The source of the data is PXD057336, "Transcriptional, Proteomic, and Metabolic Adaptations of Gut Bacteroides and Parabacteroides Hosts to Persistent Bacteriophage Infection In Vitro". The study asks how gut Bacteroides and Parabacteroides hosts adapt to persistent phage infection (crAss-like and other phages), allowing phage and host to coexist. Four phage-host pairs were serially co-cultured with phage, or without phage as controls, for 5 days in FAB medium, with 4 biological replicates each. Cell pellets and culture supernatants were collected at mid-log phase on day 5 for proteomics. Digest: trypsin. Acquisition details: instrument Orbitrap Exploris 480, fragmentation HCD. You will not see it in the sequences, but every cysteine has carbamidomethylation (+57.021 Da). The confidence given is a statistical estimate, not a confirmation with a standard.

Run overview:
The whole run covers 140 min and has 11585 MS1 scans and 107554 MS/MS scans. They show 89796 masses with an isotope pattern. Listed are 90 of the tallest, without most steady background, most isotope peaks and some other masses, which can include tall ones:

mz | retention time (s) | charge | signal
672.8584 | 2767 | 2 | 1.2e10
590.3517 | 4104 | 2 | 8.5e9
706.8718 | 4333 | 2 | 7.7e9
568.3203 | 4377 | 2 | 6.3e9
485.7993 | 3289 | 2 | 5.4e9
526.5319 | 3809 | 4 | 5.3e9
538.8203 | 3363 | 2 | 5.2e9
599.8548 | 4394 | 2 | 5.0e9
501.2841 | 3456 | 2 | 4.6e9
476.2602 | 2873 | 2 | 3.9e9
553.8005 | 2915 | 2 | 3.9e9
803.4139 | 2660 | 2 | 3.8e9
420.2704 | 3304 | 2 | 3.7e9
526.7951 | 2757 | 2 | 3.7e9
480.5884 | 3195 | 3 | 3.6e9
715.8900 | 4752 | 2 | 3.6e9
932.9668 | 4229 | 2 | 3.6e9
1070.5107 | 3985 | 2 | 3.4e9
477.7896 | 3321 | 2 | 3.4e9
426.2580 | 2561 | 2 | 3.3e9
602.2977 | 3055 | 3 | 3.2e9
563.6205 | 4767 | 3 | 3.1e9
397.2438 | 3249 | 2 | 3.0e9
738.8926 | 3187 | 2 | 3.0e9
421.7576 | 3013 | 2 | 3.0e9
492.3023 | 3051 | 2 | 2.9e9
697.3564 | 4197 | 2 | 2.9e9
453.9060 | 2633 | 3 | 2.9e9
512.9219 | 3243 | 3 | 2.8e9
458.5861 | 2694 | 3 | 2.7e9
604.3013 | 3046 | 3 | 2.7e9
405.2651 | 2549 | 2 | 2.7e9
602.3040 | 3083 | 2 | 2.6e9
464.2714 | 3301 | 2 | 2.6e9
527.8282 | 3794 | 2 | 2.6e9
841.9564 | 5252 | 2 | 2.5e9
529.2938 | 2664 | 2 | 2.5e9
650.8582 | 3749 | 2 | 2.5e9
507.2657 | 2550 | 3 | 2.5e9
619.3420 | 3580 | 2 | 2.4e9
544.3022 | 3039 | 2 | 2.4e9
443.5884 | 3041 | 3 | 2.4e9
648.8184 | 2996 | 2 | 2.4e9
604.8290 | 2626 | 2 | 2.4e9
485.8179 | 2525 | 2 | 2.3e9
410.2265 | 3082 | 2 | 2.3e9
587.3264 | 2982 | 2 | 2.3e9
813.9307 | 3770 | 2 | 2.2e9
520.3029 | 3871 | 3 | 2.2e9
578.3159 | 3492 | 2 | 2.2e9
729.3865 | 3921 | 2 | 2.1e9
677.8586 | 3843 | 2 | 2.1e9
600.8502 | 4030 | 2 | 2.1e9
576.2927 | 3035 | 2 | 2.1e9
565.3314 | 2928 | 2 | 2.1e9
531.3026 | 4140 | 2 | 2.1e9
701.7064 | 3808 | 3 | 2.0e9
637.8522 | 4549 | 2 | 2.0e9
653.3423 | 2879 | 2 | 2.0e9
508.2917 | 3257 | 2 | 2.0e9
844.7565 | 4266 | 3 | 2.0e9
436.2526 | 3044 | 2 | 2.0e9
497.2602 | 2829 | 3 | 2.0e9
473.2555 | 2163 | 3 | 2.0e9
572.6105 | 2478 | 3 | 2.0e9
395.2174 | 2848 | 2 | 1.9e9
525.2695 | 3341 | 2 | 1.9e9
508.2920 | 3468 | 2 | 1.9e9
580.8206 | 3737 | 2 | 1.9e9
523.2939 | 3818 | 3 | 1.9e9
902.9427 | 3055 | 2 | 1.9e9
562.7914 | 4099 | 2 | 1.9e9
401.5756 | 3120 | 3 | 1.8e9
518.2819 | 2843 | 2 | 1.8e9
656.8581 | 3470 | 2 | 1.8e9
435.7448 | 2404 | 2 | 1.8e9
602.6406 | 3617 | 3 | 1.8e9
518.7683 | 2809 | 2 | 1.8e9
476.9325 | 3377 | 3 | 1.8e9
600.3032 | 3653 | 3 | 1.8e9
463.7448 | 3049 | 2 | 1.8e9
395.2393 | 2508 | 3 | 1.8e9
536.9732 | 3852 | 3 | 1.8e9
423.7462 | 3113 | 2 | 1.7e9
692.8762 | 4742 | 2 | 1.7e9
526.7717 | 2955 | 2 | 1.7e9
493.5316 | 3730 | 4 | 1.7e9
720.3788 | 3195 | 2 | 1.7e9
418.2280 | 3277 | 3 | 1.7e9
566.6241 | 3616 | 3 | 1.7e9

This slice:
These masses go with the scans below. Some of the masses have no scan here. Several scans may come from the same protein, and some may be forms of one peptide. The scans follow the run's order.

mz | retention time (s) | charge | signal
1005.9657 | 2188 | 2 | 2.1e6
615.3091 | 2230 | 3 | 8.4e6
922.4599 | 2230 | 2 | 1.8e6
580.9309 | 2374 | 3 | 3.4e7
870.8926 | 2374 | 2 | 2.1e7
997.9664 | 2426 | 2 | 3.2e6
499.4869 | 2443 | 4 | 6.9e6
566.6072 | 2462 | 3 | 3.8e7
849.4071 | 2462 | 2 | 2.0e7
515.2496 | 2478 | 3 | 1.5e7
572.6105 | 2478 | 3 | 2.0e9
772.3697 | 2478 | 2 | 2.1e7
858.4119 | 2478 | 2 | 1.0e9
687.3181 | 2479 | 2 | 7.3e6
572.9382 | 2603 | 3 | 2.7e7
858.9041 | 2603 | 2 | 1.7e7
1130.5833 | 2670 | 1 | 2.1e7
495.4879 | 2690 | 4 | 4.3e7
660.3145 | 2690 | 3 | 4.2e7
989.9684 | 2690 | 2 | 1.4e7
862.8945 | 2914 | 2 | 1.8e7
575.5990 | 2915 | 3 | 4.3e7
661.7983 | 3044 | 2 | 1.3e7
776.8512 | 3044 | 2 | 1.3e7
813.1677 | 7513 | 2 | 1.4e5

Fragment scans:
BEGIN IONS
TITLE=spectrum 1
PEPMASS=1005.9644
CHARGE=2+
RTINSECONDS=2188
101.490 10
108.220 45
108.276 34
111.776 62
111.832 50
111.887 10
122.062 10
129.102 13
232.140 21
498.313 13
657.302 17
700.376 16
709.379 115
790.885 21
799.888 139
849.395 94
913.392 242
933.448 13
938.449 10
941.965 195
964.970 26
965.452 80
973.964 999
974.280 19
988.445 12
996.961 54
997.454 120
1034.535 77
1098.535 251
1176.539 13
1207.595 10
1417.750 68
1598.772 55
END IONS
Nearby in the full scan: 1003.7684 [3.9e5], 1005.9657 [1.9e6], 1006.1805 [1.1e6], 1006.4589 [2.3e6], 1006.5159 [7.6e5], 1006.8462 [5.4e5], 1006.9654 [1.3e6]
Peptide: NRGVVM(ox)NPVDHPM(ox)GGGEGR
Estimated confidence: weak
Competing matches: none
Protein: Large ribosomal subunit protein uL2 (rplB, A0A3E4L301, Bacteroides intestinalis), if the peptide is right
Fragment annotation: 973.964 prec-CH4SO 2+, 1098.535 b10, 913.392 y9, 997.454 prec-NH3 2+, 849.395 y9-CH4SO, 1034.535 b10-CH4SO, 996.961 prec-H2O 2+, 232.140 y2

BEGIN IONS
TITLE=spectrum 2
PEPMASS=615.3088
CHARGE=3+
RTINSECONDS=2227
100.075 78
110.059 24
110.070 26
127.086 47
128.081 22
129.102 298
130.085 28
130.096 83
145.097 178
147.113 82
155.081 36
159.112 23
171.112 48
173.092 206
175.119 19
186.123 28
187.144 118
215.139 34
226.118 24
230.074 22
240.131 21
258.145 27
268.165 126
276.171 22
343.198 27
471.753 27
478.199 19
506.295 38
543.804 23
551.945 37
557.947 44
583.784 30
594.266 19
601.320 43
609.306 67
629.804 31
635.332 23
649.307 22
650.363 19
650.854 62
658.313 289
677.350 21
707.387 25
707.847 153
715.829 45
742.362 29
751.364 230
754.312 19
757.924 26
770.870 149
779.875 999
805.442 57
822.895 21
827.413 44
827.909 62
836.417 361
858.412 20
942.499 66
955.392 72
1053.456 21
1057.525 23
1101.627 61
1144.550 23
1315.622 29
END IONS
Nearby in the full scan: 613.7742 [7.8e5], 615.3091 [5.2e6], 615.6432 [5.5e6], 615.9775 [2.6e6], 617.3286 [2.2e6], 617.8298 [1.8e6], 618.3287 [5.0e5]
Peptide: none found

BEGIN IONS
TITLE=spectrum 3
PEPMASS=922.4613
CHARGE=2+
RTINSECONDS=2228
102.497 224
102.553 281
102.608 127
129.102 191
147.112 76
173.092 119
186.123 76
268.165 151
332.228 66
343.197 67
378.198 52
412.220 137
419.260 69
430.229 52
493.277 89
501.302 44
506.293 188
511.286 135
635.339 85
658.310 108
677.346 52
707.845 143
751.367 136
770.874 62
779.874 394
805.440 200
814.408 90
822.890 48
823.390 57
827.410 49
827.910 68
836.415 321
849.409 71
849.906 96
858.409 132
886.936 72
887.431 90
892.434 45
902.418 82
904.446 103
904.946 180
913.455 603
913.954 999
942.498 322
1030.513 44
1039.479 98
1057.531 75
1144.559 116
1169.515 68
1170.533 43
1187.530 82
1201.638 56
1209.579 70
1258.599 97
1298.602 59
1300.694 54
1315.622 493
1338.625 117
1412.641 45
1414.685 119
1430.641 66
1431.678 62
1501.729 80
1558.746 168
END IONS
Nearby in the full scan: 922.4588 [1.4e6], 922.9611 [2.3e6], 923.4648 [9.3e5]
Peptide: unknown

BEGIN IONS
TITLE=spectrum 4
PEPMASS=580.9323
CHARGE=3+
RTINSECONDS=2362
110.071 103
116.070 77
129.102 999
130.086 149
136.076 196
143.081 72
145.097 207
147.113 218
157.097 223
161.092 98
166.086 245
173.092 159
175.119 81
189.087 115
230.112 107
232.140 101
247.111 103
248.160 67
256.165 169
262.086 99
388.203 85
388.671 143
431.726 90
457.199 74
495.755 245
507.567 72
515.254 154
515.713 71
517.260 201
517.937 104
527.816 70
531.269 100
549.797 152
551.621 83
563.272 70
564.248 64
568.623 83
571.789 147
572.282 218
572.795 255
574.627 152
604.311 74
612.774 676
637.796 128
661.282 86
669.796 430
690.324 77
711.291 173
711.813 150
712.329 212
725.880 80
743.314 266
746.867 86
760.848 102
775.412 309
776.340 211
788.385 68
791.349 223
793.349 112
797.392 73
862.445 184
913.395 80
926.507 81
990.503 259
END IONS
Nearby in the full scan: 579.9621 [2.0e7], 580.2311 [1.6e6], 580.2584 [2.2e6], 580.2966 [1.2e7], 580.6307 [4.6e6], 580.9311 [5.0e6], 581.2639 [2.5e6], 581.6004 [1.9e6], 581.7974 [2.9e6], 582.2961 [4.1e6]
Peptide: GVVM(ox)NPVDHPM(ox)GGGEGR
Estimated confidence: very strong
Competing matches: none
Protein: Large ribosomal subunit protein uL2 (rplB, A0A3E4L301, Bacteroides intestinalis)
Fragment annotation: 129.102 a2, 612.774 y12 2+, 669.796 y13 2+, 743.314 y14 2+, 157.097 b2, 776.340 y8, 256.165 b3, 388.671 y8 2+, 637.796 y13-CH4SO 2+, 110.071 imm(H), 232.140 y2, 262.086 internal-M(ox)GG, 175.119 y1, 913.395 y9, 457.199 y9 2+, 564.248 y11 2+

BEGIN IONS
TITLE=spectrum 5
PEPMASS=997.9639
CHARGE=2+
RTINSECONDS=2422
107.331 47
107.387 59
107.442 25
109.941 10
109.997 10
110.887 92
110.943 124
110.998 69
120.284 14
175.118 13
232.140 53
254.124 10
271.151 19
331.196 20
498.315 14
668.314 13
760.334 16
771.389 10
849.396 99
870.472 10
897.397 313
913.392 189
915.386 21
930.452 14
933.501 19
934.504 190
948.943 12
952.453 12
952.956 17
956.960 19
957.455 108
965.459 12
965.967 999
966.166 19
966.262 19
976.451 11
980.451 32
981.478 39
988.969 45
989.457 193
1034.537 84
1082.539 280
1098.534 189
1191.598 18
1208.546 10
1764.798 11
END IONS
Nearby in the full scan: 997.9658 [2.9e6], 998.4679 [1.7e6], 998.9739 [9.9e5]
Peptide: NRGVVM(ox)NPVDHPMGGGEGR
Estimated confidence: strong
Competing matches: none
Protein: Large ribosomal subunit protein uL2 (rplB, A0A3E4L301, Bacteroides intestinalis)
Fragment annotation: 965.967 prec-CH4SO 2+, 897.397 y9, 989.457 prec-NH3 2+, 1098.534 b10, 1034.537 b10-CH4SO, 232.140 y2, 988.969 prec-H2O 2+, 271.151 b2, 760.334 y8, 175.118 y1, 1208.546 y12, 254.124 b2-NH3

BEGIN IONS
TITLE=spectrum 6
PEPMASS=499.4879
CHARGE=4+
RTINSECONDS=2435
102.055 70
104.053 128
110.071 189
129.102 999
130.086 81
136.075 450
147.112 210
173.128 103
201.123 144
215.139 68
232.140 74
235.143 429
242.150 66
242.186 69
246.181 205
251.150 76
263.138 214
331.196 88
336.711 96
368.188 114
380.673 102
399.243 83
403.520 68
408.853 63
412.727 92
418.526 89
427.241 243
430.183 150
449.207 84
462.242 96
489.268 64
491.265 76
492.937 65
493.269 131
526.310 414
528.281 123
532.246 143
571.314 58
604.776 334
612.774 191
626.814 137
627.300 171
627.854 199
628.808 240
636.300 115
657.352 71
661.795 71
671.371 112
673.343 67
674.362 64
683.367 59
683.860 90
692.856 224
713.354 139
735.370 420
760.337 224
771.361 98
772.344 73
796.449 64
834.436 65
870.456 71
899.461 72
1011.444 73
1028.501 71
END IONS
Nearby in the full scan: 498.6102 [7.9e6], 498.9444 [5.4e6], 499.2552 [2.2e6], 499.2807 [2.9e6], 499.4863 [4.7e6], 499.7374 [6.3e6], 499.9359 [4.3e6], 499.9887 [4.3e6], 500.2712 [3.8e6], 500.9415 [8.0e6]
Peptide: NRGVVM(ox)NPVDHPMGGGEGR
Estimated confidence: strong
Competing matches: none
Protein: Large ribosomal subunit protein uL2 (rplB, A0A3E4L301, Bacteroides intestinalis)
Fragment annotation: 526.310 b5, 604.776 y12 2+, 427.241 b4, 760.337 y8, 110.071 imm(H), 532.246 y6, 104.053 imm(M), 380.673 y8 2+, 449.207 y9 2+, 399.243 a4, 232.140 y2, 661.795 y13 2+, 102.055 imm(E), 403.520 y12 3+, 673.343 b6

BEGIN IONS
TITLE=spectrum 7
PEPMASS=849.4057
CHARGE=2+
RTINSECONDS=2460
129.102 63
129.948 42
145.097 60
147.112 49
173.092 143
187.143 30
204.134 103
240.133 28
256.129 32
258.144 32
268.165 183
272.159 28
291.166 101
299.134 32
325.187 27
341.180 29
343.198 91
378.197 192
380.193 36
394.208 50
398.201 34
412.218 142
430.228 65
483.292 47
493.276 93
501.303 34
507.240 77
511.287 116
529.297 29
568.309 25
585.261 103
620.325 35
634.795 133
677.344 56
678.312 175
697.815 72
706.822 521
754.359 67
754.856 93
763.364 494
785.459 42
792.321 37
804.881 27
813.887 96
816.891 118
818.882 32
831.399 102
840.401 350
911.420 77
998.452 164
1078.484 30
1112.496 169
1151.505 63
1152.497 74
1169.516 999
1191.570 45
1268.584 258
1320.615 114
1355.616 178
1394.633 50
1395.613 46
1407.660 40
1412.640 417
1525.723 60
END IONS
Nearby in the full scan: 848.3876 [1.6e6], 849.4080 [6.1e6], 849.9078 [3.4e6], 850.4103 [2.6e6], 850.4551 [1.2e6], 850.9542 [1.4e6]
Peptide: ATIGSVGNSD(-h2o)HGLESSGK
Estimated confidence: moderate
Competing matches: ATIGSVGNS(-h2o)DHGLESSGK (very weak)
Protein: Large ribosomal subunit protein uL2 (rplB, A0A3E4L301, Bacteroides intestinalis)
Fragment annotation for the leading candidate: 1169.516 y12, 706.822 y15 2+, 763.364 y16 2+, 1412.640 y15, 840.401 prec-H2O 2+, 1268.584 y13, 378.197 y4, 268.165 b3-H2O, 1355.616 y14, 678.312 y14 2+, 1112.496 y11, 998.452 y10, 173.092 b2, 412.218 b5-H2O, 634.795 y13 2+, 511.287 b6-H2O, 1320.615 b14, 585.261 y12 2+, 204.134 y2, 291.166 y3, 813.887 y17 2+, 754.856 y16-NH3 2+, 343.198 b4, 507.240 y5, 911.420 y9, 1152.497 y12-NH3, 697.815 y15-H2O 2+, 754.359 y16-H2O 2+, 430.228 b5, 1151.505 y12-H2O, 129.102 y1-H2O, 1525.723 y16, 145.097 a2, 677.344 y7, 1394.633 y15-H2O, 147.112 y1, 1395.613 y15-NH3, 1191.570 b13, 620.325 y6, 501.303 a6, 258.144 internal-IGS, 1078.484 b12, 529.297 b6, 272.159 internal-TIG, 240.133 internal-IGS-H2O, 804.881 y17-H2O 2+, 325.187 b4-H2O, 568.309 b7-H2O

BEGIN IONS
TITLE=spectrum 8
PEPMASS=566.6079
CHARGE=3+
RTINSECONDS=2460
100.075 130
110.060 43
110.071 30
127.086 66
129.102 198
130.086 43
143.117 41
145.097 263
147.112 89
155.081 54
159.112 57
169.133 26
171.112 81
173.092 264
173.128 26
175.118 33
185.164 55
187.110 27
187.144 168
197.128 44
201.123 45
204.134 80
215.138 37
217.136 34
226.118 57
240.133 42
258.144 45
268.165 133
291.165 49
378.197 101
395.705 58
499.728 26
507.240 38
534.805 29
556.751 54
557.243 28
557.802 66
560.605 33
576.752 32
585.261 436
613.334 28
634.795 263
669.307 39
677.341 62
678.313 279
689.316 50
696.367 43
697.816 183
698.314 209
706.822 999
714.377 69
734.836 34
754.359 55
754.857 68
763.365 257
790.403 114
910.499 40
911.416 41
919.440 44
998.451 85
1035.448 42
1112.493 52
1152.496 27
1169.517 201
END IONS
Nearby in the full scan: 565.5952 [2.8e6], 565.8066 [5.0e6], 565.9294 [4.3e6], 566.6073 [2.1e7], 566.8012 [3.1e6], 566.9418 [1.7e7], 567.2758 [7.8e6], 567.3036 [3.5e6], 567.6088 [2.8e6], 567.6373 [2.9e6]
Peptide: ATIGSVGNSD(-h2o)HGLESSGK
Estimated confidence: moderate
Competing matches: ATIGSVGNS(-h2o)DHGLESSGK (very weak)
Protein: Large ribosomal subunit protein uL2 (rplB, A0A3E4L301, Bacteroides intestinalis)
Fragment annotation for the leading candidate: 706.822 y15 2+, 585.261 y12 2+, 678.313 y14 2+, 173.092 b2, 145.097 a2, 634.795 y13 2+, 763.365 y16 2+, 698.314 y15-NH3 2+, 1169.517 y12, 129.102 y1-H2O, 697.816 y15-H2O 2+, 187.144 internal-TI-CO, 268.165 b3-H2O, 378.197 y4, 147.112 y1, 998.451 y10, 171.112 internal-IG, 204.134 y2, 754.857 y16-NH3 2+, 677.341 y7, 754.359 y16-H2O 2+, 556.751 y11 2+, 155.081 b2-H2O, 1112.493 y11, 291.165 y3, 258.144 internal-IGS, 197.128 internal-TI-H2O, 130.086 y1-NH3, 240.133 internal-IGS-H2O, 911.416 y9, 143.117 internal-IG-CO, 669.307 y14-H2O 2+, 507.240 y5, 215.138 internal-TI, 560.605 prec-H2O 3+, 576.752 y12-NH3 2+, 110.071 imm(H), 1152.496 y12-NH3, 499.728 y10 2+

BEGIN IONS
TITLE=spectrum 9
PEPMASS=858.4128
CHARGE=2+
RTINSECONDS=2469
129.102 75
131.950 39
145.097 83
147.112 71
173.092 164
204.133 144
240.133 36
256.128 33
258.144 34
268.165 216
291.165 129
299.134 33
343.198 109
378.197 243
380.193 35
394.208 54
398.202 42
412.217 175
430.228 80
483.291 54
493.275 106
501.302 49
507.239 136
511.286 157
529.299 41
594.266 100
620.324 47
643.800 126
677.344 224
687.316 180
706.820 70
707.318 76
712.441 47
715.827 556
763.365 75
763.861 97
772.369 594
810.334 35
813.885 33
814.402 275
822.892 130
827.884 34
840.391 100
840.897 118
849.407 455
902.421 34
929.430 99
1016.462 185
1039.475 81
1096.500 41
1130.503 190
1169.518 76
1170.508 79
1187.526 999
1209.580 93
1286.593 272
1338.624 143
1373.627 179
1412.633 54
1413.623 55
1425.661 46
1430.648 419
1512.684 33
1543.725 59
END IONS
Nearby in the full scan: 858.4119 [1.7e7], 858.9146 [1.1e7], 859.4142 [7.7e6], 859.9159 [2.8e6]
Peptide: ATIGSVGNSDHGLESSGK
Estimated confidence: very strong
Competing matches: none
Protein: Large ribosomal subunit protein uL2 (rplB, A0A3E4L301, Bacteroides intestinalis)
Fragment annotation: 1187.526 y12, 772.369 y16 2+, 715.827 y15 2+, 849.407 prec-H2O 2+, 1430.648 y15, 814.402 y8, 1286.593 y13, 378.197 y4, 677.344 y7, 268.165 b3-H2O, 1130.503 y11, 1016.462 y10, 687.316 y14 2+, 1373.627 y14, 412.217 b5-H2O, 173.092 b2, 511.286 b6-H2O, 204.133 y2, 1338.624 b14, 507.239 y5, 822.892 y17 2+, 291.165 y3, 643.800 y13 2+, 343.198 b4, 594.266 y12 2+, 929.430 y9, 763.861 y16-NH3 2+, 1209.580 b13, 145.097 a2, 1039.475 b11, 430.228 b5, 1170.508 y12-NH3, 707.318 y15-NH3 2+, 1169.518 y12-H2O, 763.365 y16-H2O 2+, 129.102 y1-H2O, 147.112 y1, 706.820 y15-H2O 2+, 1543.725 y16, 1413.623 y15-NH3, 1412.633 y15-H2O, 501.302 a6, 620.324 y6, 1425.661 b15, 529.299 b6, 1096.500 b12, 240.133 internal-IGS-H2O, 258.144 internal-IGS, 902.421 b10, 1512.684 b16, 813.885 y17-H2O 2+

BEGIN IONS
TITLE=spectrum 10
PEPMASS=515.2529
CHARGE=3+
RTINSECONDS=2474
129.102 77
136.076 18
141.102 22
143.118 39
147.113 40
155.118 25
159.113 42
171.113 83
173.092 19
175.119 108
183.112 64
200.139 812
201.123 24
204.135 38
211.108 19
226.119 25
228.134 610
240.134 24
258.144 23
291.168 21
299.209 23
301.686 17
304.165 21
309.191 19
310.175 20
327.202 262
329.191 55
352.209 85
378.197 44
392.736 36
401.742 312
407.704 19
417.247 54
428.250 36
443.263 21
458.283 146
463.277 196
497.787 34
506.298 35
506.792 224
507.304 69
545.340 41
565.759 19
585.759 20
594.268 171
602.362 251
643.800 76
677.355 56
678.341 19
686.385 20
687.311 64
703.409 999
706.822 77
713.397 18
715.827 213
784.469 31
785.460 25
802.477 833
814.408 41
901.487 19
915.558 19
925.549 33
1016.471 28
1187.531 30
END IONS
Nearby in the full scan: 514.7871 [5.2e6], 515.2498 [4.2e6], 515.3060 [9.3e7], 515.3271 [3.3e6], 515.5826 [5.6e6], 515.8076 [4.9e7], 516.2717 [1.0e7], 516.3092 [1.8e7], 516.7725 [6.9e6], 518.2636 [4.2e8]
Compared with scan 9, this peptide measures about 172.07 Da lighter. The two peak together, so the shorter may have broken off the longer in the ion source. Shared peaks include scan 9's y7, y8, y10, y12, y12 2+, y13 2+, y14 2+ and y15 2+.
Peptide: IGSVGNSDHGLESSGK
Estimated confidence: very strong
Competing matches: none
Protein: Large ribosomal subunit protein uL2 (rplB, A0A3E4L301, Bacteroides intestinalis)
Fragment annotation: 715.827 y15 2+, 594.268 y12 2+, 171.113 b2, 706.822 y15-H2O 2+, 129.102 y1-H2O, 643.800 y13 2+, 687.311 y14 2+, 677.355 y7, 378.197 y4, 814.408 y8, 147.113 y1, 143.118 a2, 204.135 y2, 1187.531 y12, 1016.471 y10, 240.134 b3-H2O, 258.144 b3, 291.168 y3, 585.759 y12-NH3 2+, 565.759 y11 2+, 407.704 y8 2+

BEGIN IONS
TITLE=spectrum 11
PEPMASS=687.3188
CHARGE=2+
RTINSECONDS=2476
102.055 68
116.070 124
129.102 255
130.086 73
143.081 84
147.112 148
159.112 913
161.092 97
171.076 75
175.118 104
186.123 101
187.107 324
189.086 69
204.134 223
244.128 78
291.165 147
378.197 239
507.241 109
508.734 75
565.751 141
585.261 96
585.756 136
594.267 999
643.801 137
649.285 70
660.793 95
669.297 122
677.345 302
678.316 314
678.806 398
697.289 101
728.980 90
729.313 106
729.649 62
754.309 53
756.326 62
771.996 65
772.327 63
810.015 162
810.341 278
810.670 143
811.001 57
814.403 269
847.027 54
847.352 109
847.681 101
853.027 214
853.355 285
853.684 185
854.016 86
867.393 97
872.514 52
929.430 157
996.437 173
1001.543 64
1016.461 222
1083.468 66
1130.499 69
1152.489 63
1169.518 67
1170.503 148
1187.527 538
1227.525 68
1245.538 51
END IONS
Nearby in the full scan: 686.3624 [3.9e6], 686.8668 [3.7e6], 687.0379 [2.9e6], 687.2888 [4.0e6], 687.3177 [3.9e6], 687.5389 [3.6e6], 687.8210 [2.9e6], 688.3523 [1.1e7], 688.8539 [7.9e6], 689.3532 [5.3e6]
Relative to scan 10, this peptide measures about 170.11 Da lighter. The two peak together, so the shorter may have broken off the longer in the ion source. The peaks in common include scan 10's y4, y7, y8, y10, y11 2+, y12, y12 2+ and y13 2+.
Peptide: SVGNSDHGLESSGK
Estimated confidence: very strong
Competing matches: none
Protein: Large ribosomal subunit protein uL2 (rplB, A0A3E4L301, Bacteroides intestinalis)
Fragment annotation: 594.267 y12 2+, 159.112 a2, 1187.527 y12, 678.806 prec-NH3 2+, 187.107 b2, 678.316 prec-H2O 2+, 677.345 y7, 814.403 y8, 129.102 y1-H2O, 378.197 y4, 204.134 y2, 1016.461 y10, 996.437 b10, 929.430 y9, 147.112 y1, 1170.503 b12, 291.165 y3, 565.751 y11 2+, 643.801 y13 2+, 585.756 b12 2+, 669.297 a7, 507.241 y5, 186.123 y2-H2O, 697.289 b7, 867.393 b9, 585.261 y12-H2O 2+, 244.128 b3, 508.734 y10 2+, 130.086 y1-NH3, 1130.499 y11, 102.055 imm(E), 1227.525 b13, 1169.518 y12-H2O, 1083.468 b11, 1152.489 b12-H2O, 754.309 b8

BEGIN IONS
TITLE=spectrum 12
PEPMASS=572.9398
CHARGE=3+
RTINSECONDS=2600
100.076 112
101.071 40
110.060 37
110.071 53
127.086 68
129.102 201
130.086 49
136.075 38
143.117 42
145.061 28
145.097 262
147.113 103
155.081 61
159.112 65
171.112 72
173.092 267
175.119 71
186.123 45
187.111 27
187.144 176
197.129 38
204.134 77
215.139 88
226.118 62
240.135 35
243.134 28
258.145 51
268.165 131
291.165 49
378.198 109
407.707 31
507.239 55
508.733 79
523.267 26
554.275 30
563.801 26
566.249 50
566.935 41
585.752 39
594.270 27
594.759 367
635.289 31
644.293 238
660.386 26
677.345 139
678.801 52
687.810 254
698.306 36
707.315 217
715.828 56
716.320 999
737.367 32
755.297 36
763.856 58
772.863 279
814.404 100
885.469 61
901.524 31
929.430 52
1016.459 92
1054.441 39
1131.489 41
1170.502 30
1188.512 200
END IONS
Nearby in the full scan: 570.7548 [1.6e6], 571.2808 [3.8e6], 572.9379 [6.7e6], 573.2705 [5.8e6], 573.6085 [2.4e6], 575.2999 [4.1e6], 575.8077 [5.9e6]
Compared with scan 9, this peptide measures about 0.99 Da heavier. The peaks in common include scan 9's y2, y3, y4, y5, y7, y8, y9 and y10. Shifted by that mass, divided by the ion's charge: scan 9's y11 to 1131.489, y12 to 1188.512, y12 2+ to 594.759, y13 2+ to 644.293, y14 2+ to 687.810.
Peptide: ATIGSVGN(deam)SDHGLESSGK
Estimated confidence: very strong
Competing matches: none
Protein: Large ribosomal subunit protein uL2 (rplB, A0A3E4L301, Bacteroides intestinalis)
Fragment annotation: 716.320 y15 2+, 594.759 y12 2+, 772.863 y16 2+, 173.092 b2, 145.097 a2, 687.810 y14 2+, 644.293 y13 2+, 707.315 y15-H2O 2+, 129.102 y1-H2O, 1188.512 y12, 187.144 internal-TI-CO, 677.345 y7, 268.165 b3-H2O, 378.198 y4, 147.113 y1, 814.404 y8, 1016.459 y10, 215.139 internal-TI, 508.733 y10 2+, 204.134 y2, 171.112 internal-IG, 155.081 b2-H2O, 763.856 y16-H2O 2+, 507.239 y5, 110.071 imm(H), 678.801 y14-H2O 2+, 929.430 y9, 258.145 internal-IGS, 566.249 y11 2+, 291.165 y3, 130.086 y1-NH3, 186.123 y2-H2O, 143.117 internal-IG-CO, 566.935 prec-H2O 3+, 1131.489 y11, 585.752 y12-H2O 2+, 197.129 internal-TI-H2O, 240.135 internal-IGS-H2O, 635.289 y13-H2O 2+, 407.707 y8 2+, 1170.502 y12-H2O, 243.134 internal-LE, 145.061 internal-GS

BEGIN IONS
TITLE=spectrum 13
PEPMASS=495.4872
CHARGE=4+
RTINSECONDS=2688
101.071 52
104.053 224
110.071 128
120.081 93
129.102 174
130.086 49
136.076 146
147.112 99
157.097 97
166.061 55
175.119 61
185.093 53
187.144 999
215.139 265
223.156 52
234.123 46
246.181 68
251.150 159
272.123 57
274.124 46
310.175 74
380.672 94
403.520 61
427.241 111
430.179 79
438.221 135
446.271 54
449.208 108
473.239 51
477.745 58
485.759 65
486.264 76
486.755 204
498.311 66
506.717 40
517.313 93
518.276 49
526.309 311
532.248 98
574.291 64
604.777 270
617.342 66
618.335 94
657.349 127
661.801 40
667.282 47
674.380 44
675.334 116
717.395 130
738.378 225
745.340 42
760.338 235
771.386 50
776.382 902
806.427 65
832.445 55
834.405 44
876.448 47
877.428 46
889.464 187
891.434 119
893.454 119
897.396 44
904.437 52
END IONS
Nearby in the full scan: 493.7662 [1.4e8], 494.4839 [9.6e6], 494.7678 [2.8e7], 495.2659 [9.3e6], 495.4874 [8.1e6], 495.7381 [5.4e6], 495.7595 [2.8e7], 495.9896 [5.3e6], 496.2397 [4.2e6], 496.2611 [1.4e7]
Relative to scan 5, this peptide measures about 15.99 Da lighter. Shared peaks include that scan's y1, y8 and y9.
Peptide: NRGVVMNPVDHPMGGGEGR
Estimated confidence: very strong
Competing matches: none
Protein: Large ribosomal subunit protein uL2 (rplB, A0A3E4L301, Bacteroides intestinalis)
Fragment annotation: 526.309 b5, 604.777 y12 2+, 760.338 y8, 104.053 imm(M), 110.071 imm(H), 657.349 b6, 427.241 b4, 449.208 y9 2+, 532.248 y6, 380.672 y8 2+, 498.311 a5, 175.119 y1, 403.520 y12 3+, 771.386 b7, 897.396 y9, 661.801 y13 2+, 506.717 y10 2+

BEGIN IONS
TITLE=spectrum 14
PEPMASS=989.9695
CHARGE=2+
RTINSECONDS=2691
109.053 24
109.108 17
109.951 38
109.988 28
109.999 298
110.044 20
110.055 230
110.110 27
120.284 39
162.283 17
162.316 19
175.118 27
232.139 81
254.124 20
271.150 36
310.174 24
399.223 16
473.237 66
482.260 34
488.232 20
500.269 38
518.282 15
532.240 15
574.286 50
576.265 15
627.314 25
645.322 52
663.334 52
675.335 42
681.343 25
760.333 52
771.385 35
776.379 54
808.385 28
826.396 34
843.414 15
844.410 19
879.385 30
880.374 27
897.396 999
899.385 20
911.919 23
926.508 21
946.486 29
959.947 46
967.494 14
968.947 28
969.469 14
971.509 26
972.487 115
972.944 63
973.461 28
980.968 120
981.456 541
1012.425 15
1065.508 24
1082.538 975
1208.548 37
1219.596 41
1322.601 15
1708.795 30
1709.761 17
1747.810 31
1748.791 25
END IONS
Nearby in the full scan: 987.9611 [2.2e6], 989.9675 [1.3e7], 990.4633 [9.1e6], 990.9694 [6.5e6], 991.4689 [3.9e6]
Same neutral mass as scan 13, at another charge and at about the same time. The peaks in common include that scan's b7, y1, y6, y8 and y9.
Peptide: NRGVVMNPVDHPMGGGEGR
Estimated confidence: very strong
Competing matches: none
Protein: Large ribosomal subunit protein uL2 (rplB, A0A3E4L301, Bacteroides intestinalis)
Fragment annotation: 897.396 y9, 1082.538 b10, 981.456 prec-NH3 2+, 980.968 prec-H2O 2+, 232.139 y2, 760.333 y8, 1219.596 b11, 1208.548 y12, 271.150 b2, 771.385 b7, 826.396 y16 2+, 1747.810 b17, 1708.795 y17, 879.385 y9-H2O, 880.374 y9-NH3, 175.118 y1, 1065.508 b10-NH3, 254.124 b2-NH3, 1322.601 y13, 532.240 y6, 1012.425 y10

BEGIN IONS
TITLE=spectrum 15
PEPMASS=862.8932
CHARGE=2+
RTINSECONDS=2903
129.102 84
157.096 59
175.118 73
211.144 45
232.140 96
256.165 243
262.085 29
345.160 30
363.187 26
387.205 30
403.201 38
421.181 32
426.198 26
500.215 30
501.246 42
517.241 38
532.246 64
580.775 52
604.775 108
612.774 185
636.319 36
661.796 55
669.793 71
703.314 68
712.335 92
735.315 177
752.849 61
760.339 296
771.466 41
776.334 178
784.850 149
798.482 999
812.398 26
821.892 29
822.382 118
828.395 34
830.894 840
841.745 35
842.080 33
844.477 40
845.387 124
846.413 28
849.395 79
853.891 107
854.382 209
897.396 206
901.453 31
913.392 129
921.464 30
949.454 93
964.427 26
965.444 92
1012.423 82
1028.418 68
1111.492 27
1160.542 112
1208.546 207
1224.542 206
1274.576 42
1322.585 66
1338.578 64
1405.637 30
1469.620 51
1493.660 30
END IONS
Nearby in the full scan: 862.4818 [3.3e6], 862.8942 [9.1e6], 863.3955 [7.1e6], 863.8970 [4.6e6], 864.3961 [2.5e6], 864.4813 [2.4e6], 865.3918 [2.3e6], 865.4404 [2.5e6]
Compared with scan 4, the neutral mass is about 16.00 Da lighter. Recurring here: that scan's b2, b3, y1 and y2. Moved by the same mass, divided by the ion's charge: scan 4's y8 to 760.339, y9 to 897.396, y12 2+ to 604.775, y13 2+ to 661.796, y14 2+ to 735.315.
Peptide: GVVM(ox)NPVDHPMGGGEGR
Estimated confidence: very strong
Competing matches: none
Protein: Large ribosomal subunit protein uL2 (rplB, A0A3E4L301, Bacteroides intestinalis)
Fragment annotation: 830.894 prec-CH4SO 2+, 760.339 y8, 256.165 b3, 854.382 prec-NH3 2+, 1208.546 y12, 897.396 y9, 776.334 y15-NH3 2+, 735.315 y14 2+, 784.850 y15 2+, 604.775 y12 2+, 853.891 prec-H2O 2+, 232.140 y2, 965.444 b9, 129.102 a2, 1012.423 y10, 175.118 y1, 703.314 y14-CH4SO 2+, 1322.585 y13, 532.246 y6, 752.849 y15-CH4SO 2+, 157.096 b2, 661.796 y13 2+, 1469.620 y14, 517.241 b5, 403.201 b4, 828.395 b8, 901.453 b9-CH4SO, 1493.660 b15, 500.215 b5-NH3, 262.085 internal-M(ox)N, 1111.492 y11, 426.198 internal-NPVD

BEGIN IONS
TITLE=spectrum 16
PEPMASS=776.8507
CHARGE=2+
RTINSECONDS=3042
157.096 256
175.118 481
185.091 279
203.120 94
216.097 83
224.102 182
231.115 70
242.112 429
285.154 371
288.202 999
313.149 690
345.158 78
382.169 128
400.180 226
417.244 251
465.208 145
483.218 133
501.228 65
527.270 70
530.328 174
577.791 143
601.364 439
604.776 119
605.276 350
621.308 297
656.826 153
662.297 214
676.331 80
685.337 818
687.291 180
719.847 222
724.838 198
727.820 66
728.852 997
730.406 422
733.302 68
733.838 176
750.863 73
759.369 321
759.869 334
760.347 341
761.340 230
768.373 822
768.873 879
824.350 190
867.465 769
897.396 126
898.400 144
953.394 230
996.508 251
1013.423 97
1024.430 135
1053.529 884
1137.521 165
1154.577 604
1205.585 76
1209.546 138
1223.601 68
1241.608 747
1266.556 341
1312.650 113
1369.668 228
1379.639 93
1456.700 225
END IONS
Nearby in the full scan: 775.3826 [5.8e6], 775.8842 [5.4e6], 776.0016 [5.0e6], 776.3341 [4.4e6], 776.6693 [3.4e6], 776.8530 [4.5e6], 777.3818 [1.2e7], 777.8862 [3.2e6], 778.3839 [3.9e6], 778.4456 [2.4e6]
Against scan 13, this peptide measures about 426.23 Da lighter. Shared peaks include scan 13's y1, y9 and y12 2+. Moved by the same mass: that scan's b6 to 231.115 (b2 here), b7 to 345.158 (b3 here).
Peptide: VMNPVDHPMGGGEGR
Estimated confidence: moderate
Competing matches: none
Protein: Large ribosomal subunit protein uL2 (rplB, A0A3E4L301, Bacteroides intestinalis), if the peptide is right
Fragment annotation: 175.118 y1, 898.400 y9 iso1, 897.396 y9, 604.776 y12 2+, 203.120 a2, 345.158 b3, 231.115 b2

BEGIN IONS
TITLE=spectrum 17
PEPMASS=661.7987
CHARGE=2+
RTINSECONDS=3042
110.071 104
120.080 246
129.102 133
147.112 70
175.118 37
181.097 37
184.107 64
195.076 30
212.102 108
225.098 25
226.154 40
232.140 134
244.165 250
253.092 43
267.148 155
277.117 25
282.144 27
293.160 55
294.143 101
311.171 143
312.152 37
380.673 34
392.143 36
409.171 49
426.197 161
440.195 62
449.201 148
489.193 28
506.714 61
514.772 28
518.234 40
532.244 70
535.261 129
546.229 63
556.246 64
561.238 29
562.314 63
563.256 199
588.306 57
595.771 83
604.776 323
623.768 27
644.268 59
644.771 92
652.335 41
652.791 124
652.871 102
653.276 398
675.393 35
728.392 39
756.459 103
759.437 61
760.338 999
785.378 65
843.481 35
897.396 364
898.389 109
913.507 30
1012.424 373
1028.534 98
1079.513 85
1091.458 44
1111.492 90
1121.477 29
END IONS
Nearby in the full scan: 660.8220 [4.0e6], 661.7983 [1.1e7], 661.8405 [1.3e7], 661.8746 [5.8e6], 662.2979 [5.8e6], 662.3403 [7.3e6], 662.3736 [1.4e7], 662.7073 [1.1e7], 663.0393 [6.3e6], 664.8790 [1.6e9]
Compared with scan 13, the neutral mass is about 656.34 Da lighter. Recurring here: that scan's y1, y6, y8, y8 2+, y9, y9 2+, y10 2+ and y12 2+.
Peptide: NPVDHPMGGGEGR
Estimated confidence: very strong
Competing matches: none
Protein: Large ribosomal subunit protein uL2 (rplB, A0A3E4L301, Bacteroides intestinalis)
Fragment annotation: 760.338 y8, 1012.424 y10, 897.396 y9, 604.776 y12 2+, 563.256 b5, 426.197 b4, 449.201 y9 2+, 311.171 b3, 232.140 y2, 535.261 a5, 652.791 prec-H2O 2+, 212.102 b2, 110.071 imm(H), 294.143 b3-NH3, 1111.492 y11, 595.771 y12-H2O 2+, 532.244 y6, 556.246 y11 2+, 184.107 a2, 546.229 b11 2+, 440.195 y9-H2O 2+, 506.714 y10 2+, 293.160 b3-H2O, 409.171 b4-NH3, 1091.458 b11, 253.092 internal-DH, 312.152 internal-PVD, 175.118 y1, 380.673 y8 2+, 195.076 b2-NH3, 225.098 internal-DH-CO

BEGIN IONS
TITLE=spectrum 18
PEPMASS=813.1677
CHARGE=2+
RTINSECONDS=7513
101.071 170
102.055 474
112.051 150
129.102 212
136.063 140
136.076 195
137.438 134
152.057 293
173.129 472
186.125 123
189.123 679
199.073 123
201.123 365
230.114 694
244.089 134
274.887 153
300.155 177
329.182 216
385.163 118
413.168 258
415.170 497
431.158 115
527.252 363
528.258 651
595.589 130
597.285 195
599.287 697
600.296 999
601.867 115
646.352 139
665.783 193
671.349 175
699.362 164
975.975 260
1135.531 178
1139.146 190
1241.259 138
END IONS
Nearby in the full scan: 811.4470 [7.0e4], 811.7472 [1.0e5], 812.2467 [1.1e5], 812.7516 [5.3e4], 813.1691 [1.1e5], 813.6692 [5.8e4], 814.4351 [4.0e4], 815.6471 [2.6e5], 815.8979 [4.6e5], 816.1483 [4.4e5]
Peptide: not identified

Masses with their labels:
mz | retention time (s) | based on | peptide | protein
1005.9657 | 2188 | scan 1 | NRGVVM(ox)NPVDHPM(ox)GGGEGR (uncertain) | rplB, if the peptide is right
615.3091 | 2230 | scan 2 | no label | -
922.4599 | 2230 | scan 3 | no label | -
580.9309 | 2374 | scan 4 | GVVM(ox)NPVDHPM(ox)GGGEGR | rplB
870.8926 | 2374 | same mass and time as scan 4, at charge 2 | GVVM(ox)NPVDHPM(ox)GGGEGR | rplB
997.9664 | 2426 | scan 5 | NRGVVM(ox)NPVDHPMGGGEGR | rplB
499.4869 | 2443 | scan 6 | NRGVVM(ox)NPVDHPMGGGEGR | rplB
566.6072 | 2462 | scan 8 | ATIGSVGNSD(-h2o)HGLESSGK (site uncertain) | rplB
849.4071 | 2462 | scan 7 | ATIGSVGNSD(-h2o)HGLESSGK (site uncertain) | rplB
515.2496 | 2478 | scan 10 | IGSVGNSDHGLESSGK | rplB
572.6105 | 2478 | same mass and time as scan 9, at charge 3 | ATIGSVGNSDHGLESSGK | rplB
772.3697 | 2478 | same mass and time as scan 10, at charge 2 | IGSVGNSDHGLESSGK | rplB
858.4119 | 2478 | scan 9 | ATIGSVGNSDHGLESSGK | rplB
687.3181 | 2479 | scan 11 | SVGNSDHGLESSGK | rplB
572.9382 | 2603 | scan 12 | ATIGSVGN(deam)SDHGLESSGK | rplB
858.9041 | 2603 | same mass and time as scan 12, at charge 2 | ATIGSVGN(deam)SDHGLESSGK | rplB
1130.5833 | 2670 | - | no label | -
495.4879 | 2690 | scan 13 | NRGVVMNPVDHPMGGGEGR | rplB
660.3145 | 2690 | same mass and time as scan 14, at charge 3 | NRGVVMNPVDHPMGGGEGR | rplB
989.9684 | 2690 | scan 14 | NRGVVMNPVDHPMGGGEGR | rplB
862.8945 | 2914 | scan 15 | GVVM(ox)NPVDHPMGGGEGR | rplB
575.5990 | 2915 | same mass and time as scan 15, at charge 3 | GVVM(ox)NPVDHPMGGGEGR | rplB
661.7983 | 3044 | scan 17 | NPVDHPMGGGEGR | rplB
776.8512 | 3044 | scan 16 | VMNPVDHPMGGGEGR (uncertain) | rplB, if the peptide is right
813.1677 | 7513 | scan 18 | no label | -

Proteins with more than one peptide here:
- Scans 4, 5, 6, 7, 8, 9, 10, 11, 12, 13, 14, 15 and 17: 6 peptides of Large ribosomal subunit protein uL2 (rplB, A0A3E4L301, Bacteroides intestinalis). These scans cover residues 190-207 and 220-238 of its 274 residues. Scans 1 and 16 may belong here too.